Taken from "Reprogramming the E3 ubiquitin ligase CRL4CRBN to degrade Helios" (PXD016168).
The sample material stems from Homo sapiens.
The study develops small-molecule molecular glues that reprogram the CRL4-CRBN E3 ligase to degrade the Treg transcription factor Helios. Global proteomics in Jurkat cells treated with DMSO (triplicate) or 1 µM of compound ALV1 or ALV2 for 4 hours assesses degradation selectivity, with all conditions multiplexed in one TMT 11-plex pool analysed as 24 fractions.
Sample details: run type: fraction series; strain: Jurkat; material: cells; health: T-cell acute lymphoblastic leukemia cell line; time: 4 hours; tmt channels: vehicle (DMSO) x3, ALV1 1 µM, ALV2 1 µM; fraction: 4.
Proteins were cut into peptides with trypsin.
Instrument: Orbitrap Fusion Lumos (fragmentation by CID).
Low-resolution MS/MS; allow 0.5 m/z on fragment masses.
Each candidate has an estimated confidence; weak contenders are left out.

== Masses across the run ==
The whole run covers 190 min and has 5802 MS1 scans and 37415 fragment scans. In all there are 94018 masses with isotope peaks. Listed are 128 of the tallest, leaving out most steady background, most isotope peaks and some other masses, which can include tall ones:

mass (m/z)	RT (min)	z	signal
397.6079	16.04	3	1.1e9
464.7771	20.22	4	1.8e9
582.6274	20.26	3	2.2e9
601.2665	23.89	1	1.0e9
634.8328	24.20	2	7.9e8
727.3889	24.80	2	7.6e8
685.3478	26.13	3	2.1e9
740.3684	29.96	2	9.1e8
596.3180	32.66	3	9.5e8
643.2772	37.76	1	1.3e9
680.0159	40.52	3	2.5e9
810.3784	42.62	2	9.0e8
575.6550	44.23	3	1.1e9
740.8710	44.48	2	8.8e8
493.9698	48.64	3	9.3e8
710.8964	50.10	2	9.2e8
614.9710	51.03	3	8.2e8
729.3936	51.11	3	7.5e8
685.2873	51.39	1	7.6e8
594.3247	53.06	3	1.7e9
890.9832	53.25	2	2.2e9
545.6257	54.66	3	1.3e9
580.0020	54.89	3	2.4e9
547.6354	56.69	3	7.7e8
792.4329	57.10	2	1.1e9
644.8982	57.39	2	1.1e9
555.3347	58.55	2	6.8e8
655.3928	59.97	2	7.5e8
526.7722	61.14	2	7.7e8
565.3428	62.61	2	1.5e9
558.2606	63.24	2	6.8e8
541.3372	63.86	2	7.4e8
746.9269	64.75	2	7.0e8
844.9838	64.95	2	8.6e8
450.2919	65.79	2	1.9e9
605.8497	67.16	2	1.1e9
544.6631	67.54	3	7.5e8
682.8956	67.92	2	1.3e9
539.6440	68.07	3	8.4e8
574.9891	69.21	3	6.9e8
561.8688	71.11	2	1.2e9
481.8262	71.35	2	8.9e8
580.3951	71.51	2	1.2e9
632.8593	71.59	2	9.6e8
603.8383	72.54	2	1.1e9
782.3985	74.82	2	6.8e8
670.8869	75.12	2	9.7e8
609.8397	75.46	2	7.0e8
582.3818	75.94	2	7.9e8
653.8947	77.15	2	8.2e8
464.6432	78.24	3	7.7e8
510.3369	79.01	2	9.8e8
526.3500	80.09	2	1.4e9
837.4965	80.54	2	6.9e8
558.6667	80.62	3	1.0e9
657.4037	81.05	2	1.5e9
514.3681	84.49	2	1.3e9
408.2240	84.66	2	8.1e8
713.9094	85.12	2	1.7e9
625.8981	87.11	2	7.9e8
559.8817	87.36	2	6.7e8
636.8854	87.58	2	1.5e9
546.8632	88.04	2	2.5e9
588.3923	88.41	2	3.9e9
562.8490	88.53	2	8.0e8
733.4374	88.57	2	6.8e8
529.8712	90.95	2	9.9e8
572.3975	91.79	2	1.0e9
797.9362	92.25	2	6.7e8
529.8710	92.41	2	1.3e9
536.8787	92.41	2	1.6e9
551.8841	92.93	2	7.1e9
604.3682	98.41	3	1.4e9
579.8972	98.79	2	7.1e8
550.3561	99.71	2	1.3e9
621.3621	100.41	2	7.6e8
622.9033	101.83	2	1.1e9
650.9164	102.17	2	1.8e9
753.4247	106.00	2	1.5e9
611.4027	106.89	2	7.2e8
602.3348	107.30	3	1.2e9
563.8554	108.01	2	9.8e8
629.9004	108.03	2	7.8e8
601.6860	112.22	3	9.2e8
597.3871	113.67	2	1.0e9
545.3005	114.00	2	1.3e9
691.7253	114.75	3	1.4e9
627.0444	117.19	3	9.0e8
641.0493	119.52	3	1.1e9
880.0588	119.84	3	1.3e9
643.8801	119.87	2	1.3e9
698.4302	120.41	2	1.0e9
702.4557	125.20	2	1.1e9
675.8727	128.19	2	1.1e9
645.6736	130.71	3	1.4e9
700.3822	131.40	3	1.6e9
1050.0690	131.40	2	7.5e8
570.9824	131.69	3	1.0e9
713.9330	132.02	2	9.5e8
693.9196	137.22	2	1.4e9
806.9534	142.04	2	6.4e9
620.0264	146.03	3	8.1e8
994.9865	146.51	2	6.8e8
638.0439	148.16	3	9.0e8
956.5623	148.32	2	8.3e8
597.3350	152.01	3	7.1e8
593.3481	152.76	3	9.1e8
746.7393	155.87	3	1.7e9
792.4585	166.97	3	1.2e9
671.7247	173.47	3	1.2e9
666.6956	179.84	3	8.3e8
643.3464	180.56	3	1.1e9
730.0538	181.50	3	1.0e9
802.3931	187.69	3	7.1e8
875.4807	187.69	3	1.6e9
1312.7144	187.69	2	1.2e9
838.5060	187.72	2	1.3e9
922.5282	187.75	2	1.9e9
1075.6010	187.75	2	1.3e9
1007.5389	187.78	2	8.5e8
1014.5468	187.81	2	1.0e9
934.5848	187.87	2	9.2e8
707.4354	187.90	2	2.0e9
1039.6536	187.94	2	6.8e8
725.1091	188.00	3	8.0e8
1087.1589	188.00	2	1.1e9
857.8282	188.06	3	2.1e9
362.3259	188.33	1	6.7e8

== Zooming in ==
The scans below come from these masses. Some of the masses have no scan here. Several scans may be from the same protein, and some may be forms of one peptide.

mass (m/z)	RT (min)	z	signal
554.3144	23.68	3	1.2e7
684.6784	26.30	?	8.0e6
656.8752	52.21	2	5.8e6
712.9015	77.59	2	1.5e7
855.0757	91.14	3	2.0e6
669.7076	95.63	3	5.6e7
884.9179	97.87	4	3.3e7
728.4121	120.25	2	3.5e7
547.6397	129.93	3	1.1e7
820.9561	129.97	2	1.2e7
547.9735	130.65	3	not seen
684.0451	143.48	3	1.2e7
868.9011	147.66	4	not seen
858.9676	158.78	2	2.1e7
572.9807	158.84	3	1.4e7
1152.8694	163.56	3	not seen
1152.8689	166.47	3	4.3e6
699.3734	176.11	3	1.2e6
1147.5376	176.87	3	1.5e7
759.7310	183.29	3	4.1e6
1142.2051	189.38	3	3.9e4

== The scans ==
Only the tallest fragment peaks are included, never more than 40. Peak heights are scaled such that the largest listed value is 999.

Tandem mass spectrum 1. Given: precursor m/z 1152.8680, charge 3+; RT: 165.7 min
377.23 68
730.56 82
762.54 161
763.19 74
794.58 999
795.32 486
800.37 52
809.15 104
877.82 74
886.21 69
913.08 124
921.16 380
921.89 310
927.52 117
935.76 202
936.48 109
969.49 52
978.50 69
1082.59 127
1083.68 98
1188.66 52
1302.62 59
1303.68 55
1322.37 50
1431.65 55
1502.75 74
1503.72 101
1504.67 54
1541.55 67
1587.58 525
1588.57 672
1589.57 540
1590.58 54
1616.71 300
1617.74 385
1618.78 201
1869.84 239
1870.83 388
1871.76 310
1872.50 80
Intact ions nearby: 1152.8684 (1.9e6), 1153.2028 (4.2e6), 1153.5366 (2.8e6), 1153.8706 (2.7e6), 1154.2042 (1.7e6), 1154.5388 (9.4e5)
Fragment assignments:
377.23,b1
794.58,y15^2
809.15,b15^2
886.21,b17^2
921.16,y18^2
935.76,b18^2
969.49,b9
1082.59,b10
1083.68,b10 iso1
1302.62,b12
1303.68,b12 iso1
1322.37,y12
1431.65,b13
1502.75,b14
1587.58,y15
1616.71,b15
1869.84,b18
Candidate: [TMT6plex]-FPPLGGGGGIGYEANPGVPPATM[Oxidation]SGSMMGSDM[Oxidation]R, probability 20%; [TMT6plex]-FPPLGGGGGIGYEANPGVPPATM[Oxidation]SGSM[Oxidation]MGSDMR, probability 15%; [TMT6plex]-FPPLGGGGGIGYEANPGVPPATM[Oxidation]SGSMM[Oxidation]GSDMR, probability 15%; [TMT6plex]-FPPLGGGGGIGYEANPGVPPATMSGSM[Oxidation]MGSDM[Oxidation]R, probability 15%; something unlisted, probability 35%
The site of the modification is ambiguous.

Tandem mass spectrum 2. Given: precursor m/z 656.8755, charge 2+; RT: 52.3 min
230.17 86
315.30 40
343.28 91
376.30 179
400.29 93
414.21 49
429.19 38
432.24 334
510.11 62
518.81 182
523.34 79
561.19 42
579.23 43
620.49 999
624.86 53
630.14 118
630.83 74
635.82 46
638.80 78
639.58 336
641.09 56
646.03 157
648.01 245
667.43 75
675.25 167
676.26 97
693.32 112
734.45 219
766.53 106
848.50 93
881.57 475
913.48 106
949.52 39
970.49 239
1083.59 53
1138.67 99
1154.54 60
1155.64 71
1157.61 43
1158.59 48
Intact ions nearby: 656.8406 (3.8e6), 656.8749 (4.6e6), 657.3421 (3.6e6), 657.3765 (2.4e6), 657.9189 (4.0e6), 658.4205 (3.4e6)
Fragment assignments:
315.30,a1
343.28,b1
400.29,b2
414.21,y3-18
432.24,y3
648.01,parent-18^2
667.43,b5
766.53,b6
881.57,b7
913.48,y8
970.49,y9
1138.67,b9
Candidate: [TMT6plex]-LGPGLVDQER, probability 99%

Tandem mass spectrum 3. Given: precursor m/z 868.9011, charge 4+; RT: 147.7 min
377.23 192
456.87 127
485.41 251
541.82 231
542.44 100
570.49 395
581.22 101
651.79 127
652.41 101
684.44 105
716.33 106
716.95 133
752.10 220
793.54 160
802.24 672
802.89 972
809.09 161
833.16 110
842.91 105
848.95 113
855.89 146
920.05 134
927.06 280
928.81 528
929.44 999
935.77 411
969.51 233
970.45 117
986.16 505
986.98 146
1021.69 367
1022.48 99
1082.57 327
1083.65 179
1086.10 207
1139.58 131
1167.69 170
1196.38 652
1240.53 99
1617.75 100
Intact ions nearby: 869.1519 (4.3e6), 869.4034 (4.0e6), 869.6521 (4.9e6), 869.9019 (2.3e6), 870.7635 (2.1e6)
Fragment assignments:
377.23,b1
456.87,b8^2 or y8-18^2
485.41,b9^2 or y9-18^2
541.82,b10^2
570.49,b11^2
581.22,y5
651.79,b12^2
684.44,b4
716.33,b13^2
752.10,b14^2
802.24,y15^2
809.09,b15^2
842.91,y16-18^2
920.05,y18-18^2
928.81,y18^2
935.77,b18^2
969.51,b9
970.45,b9 iso1
986.16,y19^2
1021.69,y20^2
1082.57,b10
1083.65,b10 iso1
1086.10,y21^2
1139.58,b11
1167.69,y22^2
1196.38,y23^2
Candidate: [TMT6plex]-FPPLGGGGGIGYEANPGVPPATM[Dioxidation]SGSMMGSDM[Oxidation]R, probability 20%; [TMT6plex]-FPPLGGGGGIGYEANPGVPPATM[Dioxidation]SGSM[Oxidation]MGSDMR, probability 5%; [TMT6plex]-FPPLGGGGGIGYEANPGVPPATM[Dioxidation]SGSMM[Oxidation]GSDMR, probability 5%; something unlisted, probability 70%
The site of the modification is ambiguous.

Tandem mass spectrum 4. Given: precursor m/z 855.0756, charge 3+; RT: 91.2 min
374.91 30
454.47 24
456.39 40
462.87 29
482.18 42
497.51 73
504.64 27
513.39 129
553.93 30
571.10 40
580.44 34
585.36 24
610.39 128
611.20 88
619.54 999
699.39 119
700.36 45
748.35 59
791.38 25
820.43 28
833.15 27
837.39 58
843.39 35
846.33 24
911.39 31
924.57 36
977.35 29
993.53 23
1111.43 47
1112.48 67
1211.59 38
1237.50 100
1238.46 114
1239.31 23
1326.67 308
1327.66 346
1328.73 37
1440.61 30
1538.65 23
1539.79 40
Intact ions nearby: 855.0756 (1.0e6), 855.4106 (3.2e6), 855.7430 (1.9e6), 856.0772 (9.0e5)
Fragment assignments:
456.39,b2
482.18,y3
513.39,y7^2
585.36,b3
610.39,y9-18^2
611.20,y4
619.54,y9^2
699.39,b4
700.36,b4 iso1
748.35,y5
820.43,y13^2
911.39,y6
924.57,b6
993.53,b7-18
1111.43,y18^2
1211.59,b9
1237.50,y9
1326.67,b10
1538.65,b12
Candidate: [TMT6plex]-ILENPQSLSDPN[Deamidated]NYHEFC[Carbamidomethyl]R, probability 80%; [TMT6plex]-ILENPQSLSDPNN[Deamidated]YHEFC[Carbamidomethyl]R, probability 20%
The site of the modification is ambiguous.

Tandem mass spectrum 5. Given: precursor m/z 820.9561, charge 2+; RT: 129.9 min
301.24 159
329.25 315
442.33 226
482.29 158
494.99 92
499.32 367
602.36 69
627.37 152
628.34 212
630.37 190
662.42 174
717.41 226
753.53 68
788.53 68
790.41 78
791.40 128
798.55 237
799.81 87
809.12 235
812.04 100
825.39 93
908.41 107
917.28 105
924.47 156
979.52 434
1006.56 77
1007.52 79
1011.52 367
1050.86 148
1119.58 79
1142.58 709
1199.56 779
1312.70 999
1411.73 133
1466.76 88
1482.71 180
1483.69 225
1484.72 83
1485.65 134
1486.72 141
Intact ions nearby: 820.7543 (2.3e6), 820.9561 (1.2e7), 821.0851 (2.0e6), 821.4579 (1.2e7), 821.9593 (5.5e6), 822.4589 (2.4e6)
Fragment assignments:
301.24,a1
329.25,b1
442.33,b2
482.29,y4-17 or b3-17
499.32,y4 or b3
602.36,a4
630.37,b4
662.42,y5
717.41,b5
788.53,a6
798.55,b6-18
812.04,parent-18^2
825.39,y6
924.47,y7
979.52,b7
1011.52,y8
1142.58,y9
1199.56,y10
1312.70,y11
1466.76,b11
Candidate: [TMT6plex]-VIGMSVYYPQVR, probability 99%

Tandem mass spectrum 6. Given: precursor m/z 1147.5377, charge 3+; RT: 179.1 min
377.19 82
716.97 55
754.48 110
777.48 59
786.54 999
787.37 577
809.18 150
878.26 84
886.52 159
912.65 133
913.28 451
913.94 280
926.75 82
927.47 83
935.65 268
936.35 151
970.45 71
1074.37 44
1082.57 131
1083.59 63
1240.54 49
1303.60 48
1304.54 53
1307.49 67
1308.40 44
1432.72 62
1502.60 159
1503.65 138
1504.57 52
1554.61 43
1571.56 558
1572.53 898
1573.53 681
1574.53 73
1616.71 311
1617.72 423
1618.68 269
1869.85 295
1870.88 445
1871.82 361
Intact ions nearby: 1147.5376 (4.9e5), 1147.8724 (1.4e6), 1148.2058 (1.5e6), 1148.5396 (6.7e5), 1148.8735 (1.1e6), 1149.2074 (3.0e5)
Fragment assignments:
377.19,b1
786.54,y15^2
809.18,b15^2
912.65,y18^2
935.65,b18^2
1074.37,y10
1082.57,b10
1083.59,b10 iso1
1502.60,b14
1503.65,b14 iso1
1554.61,y15-17
1571.56,y15
1616.71,b15
1869.85,b18
Candidate: [TMT6plex]-FPPLGGGGGIGYEANPGVPPATMSGSM[Oxidation]MGSDMR, probability 15%; [TMT6plex]-FPPLGGGGGIGYEANPGVPPATMSGSMMGSDM[Oxidation]R, probability 15%; [TMT6plex]-FPPLGGGGGIGYEANPGVPPATMSGSMM[Oxidation]GSDMR, probability 15%; [TMT6plex]-FPPLGGGGGIGYEANPGVPPATM[Oxidation]SGSMMGSDMR, probability 10%; something unlisted, probability 45%
The site of the modification is ambiguous.

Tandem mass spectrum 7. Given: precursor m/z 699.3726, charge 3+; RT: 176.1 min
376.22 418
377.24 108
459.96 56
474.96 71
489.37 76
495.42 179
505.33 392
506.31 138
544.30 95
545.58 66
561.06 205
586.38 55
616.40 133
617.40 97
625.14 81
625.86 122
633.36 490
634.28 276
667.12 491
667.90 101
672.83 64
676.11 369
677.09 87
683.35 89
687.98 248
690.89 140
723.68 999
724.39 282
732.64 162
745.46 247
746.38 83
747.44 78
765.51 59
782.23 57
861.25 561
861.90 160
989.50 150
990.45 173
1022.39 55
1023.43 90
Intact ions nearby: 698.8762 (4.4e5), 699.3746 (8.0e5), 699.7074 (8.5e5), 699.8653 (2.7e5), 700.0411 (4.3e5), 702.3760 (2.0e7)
Fragment assignments:
376.22,y1
377.24,y1 iso1
495.42,b7^2
505.33,y2
506.31,y2 iso1
561.06,b8^2
616.40,b9-18^2 or y3-17
625.14,b9^2
633.36,y3
667.12,b10-18^2
676.11,b10^2
732.64,b11^2
746.38,y4
861.25,b13^2
989.50,b7
Candidate: [TMT6plex]-AM[Oxidation]LDELAMETLQEK[TMT6plex], probability 95%

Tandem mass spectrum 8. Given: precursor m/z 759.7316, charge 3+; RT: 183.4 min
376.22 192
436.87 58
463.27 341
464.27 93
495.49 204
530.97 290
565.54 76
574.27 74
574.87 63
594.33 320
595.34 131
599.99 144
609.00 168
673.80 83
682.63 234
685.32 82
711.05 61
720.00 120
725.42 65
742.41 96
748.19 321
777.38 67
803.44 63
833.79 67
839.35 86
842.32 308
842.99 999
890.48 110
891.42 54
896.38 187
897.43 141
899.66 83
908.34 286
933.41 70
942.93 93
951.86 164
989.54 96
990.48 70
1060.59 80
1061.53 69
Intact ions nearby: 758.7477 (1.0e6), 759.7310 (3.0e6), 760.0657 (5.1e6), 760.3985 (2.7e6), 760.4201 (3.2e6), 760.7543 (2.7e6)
Fragment assignments:
376.22,y1
463.27,y2
464.27,y2 iso1
495.49,b8^2
530.97,b9^2
574.27,b10^2
594.33,y3
595.34,y3 iso1
609.00,b11-18^2 or y9^2
685.32,y11-18^2
711.05,b13-18^2
720.00,b13^2
725.42,y4
777.38,b14^2
839.35,y5
842.32,b15^2
890.48,b7
891.42,b7 iso1
896.38,y6
908.34,b16^2
951.86,b17^2
989.54,b8
990.48,b8 iso1
1060.59,b9
Candidate: [TMT6plex]-FGLQGSAVASSFGNMMSK[TMT6plex], probability 99%

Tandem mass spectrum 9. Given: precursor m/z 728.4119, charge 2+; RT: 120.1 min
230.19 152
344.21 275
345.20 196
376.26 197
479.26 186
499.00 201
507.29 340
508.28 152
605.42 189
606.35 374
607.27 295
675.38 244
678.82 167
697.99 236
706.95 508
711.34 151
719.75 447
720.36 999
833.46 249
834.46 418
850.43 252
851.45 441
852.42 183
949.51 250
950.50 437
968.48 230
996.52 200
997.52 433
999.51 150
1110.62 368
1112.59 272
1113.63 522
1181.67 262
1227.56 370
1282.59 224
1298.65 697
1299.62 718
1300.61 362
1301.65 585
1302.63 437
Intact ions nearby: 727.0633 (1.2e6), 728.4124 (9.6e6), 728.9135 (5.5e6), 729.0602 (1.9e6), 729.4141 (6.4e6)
Fragment assignments:
344.21,b1
479.26,a2
507.29,b2
508.28,b2 iso1
605.42,y5-18
606.35,b3
719.75,parent-18^2
833.46,b5
850.43,y7
949.51,y8
968.48,a6
996.52,b6
1112.59,y9
Candidate: [TMT6plex]-NYVLNYLATR, probability 99%

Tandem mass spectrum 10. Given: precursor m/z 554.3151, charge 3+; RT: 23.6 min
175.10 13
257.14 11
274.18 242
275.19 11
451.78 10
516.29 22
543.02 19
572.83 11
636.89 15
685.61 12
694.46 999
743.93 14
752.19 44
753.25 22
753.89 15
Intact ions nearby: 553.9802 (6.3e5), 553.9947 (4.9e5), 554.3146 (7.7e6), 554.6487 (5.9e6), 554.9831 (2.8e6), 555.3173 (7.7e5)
Fragment assignments:
274.18,y2
516.29,b5^2
694.46,b8^2
Candidate: [TMT6plex]-GK[TMT6plex]EEELQDVR, probability 99%

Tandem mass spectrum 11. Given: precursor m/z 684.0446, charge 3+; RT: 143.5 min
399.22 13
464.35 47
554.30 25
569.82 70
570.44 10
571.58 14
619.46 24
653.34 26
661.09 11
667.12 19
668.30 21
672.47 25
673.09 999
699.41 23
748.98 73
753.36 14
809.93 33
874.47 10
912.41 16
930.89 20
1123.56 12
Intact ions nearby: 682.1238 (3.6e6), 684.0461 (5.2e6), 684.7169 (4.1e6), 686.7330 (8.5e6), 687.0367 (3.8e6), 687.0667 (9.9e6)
Fragment assignments:
464.35,y6^2
554.30,b5
569.82,y8^2
619.46,y9^2
653.34,b6
699.41,y10^2
748.98,y11^2
912.41,b8
1123.56,b10
Candidate: NNVLIVC[Carbamidomethyl]VPNPPIDEK[TMT6plex], probability 90%

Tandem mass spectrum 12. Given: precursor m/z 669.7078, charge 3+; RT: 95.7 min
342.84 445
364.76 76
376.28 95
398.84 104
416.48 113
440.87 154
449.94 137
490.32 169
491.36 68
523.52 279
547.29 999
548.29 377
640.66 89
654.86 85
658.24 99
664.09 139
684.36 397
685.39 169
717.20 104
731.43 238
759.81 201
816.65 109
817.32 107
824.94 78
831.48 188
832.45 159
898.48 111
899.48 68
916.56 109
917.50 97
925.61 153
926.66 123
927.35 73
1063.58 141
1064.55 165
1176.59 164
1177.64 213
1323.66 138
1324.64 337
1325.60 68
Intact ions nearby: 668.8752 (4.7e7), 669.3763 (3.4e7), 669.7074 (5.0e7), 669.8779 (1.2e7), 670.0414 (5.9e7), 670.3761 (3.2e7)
Fragment assignments:
342.84,y4^2
376.28,y1
416.48,y5^2
449.94,b6-18^2
490.32,y2
491.36,y2 iso1
523.52,b7-18^2
547.29,y3
548.29,y3 iso1
640.66,y9^2
684.36,y4
685.39,y4 iso1
759.81,b11^2 or y11-18^2
816.65,b12^2
831.48,y5
898.48,b6-18
916.56,b6
927.35,y6-17
1063.58,b7
1176.59,b8
1323.66,b9
Candidate: [TMT6plex]-LQQESTFLFHGNK[TMT6plex], probability 99%

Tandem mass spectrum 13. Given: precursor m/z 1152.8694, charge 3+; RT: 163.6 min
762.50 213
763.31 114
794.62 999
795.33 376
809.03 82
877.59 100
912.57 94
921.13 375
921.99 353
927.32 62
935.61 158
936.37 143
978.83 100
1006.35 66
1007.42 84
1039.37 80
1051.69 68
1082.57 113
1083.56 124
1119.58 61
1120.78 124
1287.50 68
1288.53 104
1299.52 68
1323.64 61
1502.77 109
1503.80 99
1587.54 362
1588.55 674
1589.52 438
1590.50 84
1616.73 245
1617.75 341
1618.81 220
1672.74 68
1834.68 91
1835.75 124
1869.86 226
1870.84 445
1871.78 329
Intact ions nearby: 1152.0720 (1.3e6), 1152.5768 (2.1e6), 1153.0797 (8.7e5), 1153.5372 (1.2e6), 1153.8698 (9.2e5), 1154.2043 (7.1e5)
Fragment assignments:
809.03,b15^2
912.57,b8 or y18-17^2
921.13,y18^2
935.61,b18^2
1082.57,b10
1502.77,b14
1503.80,b14 iso1
1587.54,y15
1616.73,b15
1869.86,b18
Candidate: [TMT6plex]-FPPLGGGGGIGYEANPGVPPATM[Oxidation]SGSMMGSDM[Oxidation]R, probability 10%; [TMT6plex]-FPPLGGGGGIGYEANPGVPPATM[Oxidation]SGSM[Oxidation]MGSDMR, probability 10%; [TMT6plex]-FPPLGGGGGIGYEANPGVPPATM[Oxidation]SGSMM[Oxidation]GSDMR, probability 10%; [TMT6plex]-FPPLGGGGGIGYEANPGVPPATMSGSM[Oxidation]MGSDM[Oxidation]R, probability 10%; something unlisted, probability 60%
The site of the modification is ambiguous.

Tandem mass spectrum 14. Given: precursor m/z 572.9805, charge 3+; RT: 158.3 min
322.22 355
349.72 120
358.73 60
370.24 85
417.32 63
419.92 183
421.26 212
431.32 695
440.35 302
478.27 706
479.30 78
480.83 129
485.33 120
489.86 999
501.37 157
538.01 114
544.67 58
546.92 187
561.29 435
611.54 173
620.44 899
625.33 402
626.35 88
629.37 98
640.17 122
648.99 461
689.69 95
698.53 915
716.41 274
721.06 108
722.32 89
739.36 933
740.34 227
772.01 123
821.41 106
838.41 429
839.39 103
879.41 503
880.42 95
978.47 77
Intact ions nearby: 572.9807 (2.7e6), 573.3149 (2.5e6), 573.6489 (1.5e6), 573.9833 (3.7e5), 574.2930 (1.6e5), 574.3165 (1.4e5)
Fragment assignments:
322.22,y2
358.73,b6^2
370.24,y6^2
419.92,y7^2
421.26,y3
431.32,b7-18^2
440.35,b7^2
478.27,y4
479.30,y4 iso1
480.83,b8-18^2
485.33,b3
489.86,b8^2
501.37,y8^2
538.01,b9-18^2
544.67,y9^2
546.92,b9^2
611.54,b10-18^2
620.44,b10^2
625.33,y5
626.35,y5 iso1
629.37,b5
648.99,b11^2
698.53,b12^2
716.41,b6
722.32,y6-17
739.36,y6
740.34,y6 iso1
772.01,b13^2
821.41,y7-17
838.41,y7
839.39,y7 iso1
879.41,b7
880.42,b7 iso1
978.47,b8
Candidate: [TMT6plex]-AALSGSYVNFGVFR, probability 99%

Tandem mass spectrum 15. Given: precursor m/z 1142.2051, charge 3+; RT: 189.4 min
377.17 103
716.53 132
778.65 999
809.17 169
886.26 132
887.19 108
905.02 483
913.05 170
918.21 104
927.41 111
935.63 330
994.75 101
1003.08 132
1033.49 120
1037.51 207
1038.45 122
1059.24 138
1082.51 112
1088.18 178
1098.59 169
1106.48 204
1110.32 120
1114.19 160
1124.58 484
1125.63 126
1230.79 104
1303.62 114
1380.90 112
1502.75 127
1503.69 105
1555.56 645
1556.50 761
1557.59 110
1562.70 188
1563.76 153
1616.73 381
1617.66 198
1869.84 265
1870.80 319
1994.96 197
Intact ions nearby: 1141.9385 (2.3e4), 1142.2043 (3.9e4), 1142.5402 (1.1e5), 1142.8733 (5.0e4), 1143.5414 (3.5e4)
Fragment assignments:
377.17,b1
716.53,b13^2
778.65,y15^2
809.17,y7-18 or b15^2
886.26,b17^2
905.02,y18^2
935.63,b18^2
1059.24,b21-18^2
1082.51,b10
1502.75,b14 or b30^2
1555.56,y15
1556.50,y15 iso1
1616.73,b15
1617.66,b15 iso1
1869.84,b18
1870.80,b18 iso1
Candidate: [TMT6plex]-FPPLGGGGGIGYEANPGVPPATMSGSMMGSDMR, probability 60%; something unlisted, probability 40%

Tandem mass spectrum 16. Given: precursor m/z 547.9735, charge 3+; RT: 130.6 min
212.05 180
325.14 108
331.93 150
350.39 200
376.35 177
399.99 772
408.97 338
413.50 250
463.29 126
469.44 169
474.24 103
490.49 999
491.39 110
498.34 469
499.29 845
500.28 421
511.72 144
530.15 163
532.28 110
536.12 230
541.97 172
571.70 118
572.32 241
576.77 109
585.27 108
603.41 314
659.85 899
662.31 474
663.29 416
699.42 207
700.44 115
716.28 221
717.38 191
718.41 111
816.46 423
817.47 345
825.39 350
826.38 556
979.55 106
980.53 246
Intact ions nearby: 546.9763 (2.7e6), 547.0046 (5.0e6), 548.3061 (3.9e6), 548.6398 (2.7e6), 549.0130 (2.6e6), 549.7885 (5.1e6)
Fragment assignments:
331.93,y5^2
399.99,b6-18^2
408.97,b6^2
413.50,y6^2
490.49,b7^2
499.29,y4 or b3
541.97,parent-18^3
571.70,y9^2 or b8^2
662.31,y5
699.42,b5-18
700.44,b5-18 iso1
816.46,b6
825.39,y6
979.55,b7
Candidate: [TMT6plex]-VIGMSVYYPQVR isolated at M+1, probability 70%; something unlisted, probability 30%

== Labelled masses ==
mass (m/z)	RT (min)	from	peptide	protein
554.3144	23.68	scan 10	[TMT6plex]-GK[TMT6plex]EEELQDVR	GRIPAP1
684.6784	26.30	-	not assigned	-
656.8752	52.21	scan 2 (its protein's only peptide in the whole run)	[TMT6plex]-LGPGLVDQER	TNRC18 (rests on one peptide)
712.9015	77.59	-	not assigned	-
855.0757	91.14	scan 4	[TMT6plex]-ILENPQSLSDPN[Deamidated]NYHEFC[Carbamidomethyl]R (site uncertain)	XPO7
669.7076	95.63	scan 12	[TMT6plex]-LQQESTFLFHGNK[TMT6plex]	NUP50
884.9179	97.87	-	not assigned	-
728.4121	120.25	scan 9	[TMT6plex]-NYVLNYLATR	XPO7
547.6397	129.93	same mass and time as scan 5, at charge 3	[TMT6plex]-VIGMSVYYPQVR	FRYL
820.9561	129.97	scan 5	[TMT6plex]-VIGMSVYYPQVR	FRYL
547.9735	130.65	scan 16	[TMT6plex]-VIGMSVYYPQVR isolated at M+1 (uncertain)	FRYL, if the peptide is right
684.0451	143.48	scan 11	NNVLIVC[Carbamidomethyl]VPNPPIDEK[TMT6plex]	NUP50
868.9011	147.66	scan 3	[TMT6plex]-FPPLGGGGGIGYEANPGVPPATM[Dioxidation]SGSMMGSDM[Oxidation]R (only a guess)	SFPQ, if the peptide is right
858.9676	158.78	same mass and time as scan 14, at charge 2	[TMT6plex]-AALSGSYVNFGVFR	XPO7
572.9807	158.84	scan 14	[TMT6plex]-AALSGSYVNFGVFR	XPO7
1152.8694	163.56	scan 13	[TMT6plex]-FPPLGGGGGIGYEANPGVPPATM[Oxidation]SGSMMGSDM[Oxidation]R (only a guess)	SFPQ, if the peptide is right
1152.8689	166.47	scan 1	[TMT6plex]-FPPLGGGGGIGYEANPGVPPATM[Oxidation]SGSMMGSDM[Oxidation]R (only a guess)	SFPQ, if the peptide is right
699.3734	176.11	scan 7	[TMT6plex]-AM[Oxidation]LDELAMETLQEK[TMT6plex]	GRIPAP1
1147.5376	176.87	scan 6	[TMT6plex]-FPPLGGGGGIGYEANPGVPPATMSGSM[Oxidation]MGSDMR (only a guess)	SFPQ, if the peptide is right
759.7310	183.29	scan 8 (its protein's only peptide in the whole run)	[TMT6plex]-FGLQGSAVASSFGNMMSK[TMT6plex]	PANK1 (rests on one peptide)
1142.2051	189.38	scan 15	[TMT6plex]-FPPLGGGGGIGYEANPGVPPATMSGSMMGSDMR (uncertain)	SFPQ, if the peptide is right

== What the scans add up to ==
- Scans 4, 9 and 14: 3 peptides of Exportin-7 (XPO7, Q9UIA9). These scans cover residues 88-97, 314-332 and 841-854 of its 1087 residues.
- Scans 7 and 10: 2 peptides of GRIP1-associated protein 1 (GRIPAP1, Q4V328). These scans cover residues 431-444 and 560-569 of its 841 residues.
- Scans 11 and 12: 2 peptides of Nuclear pore complex protein Nup50 (NUP50, Q9UKX7). These scans cover residues 230-242 and 422-437 of its 468 residues.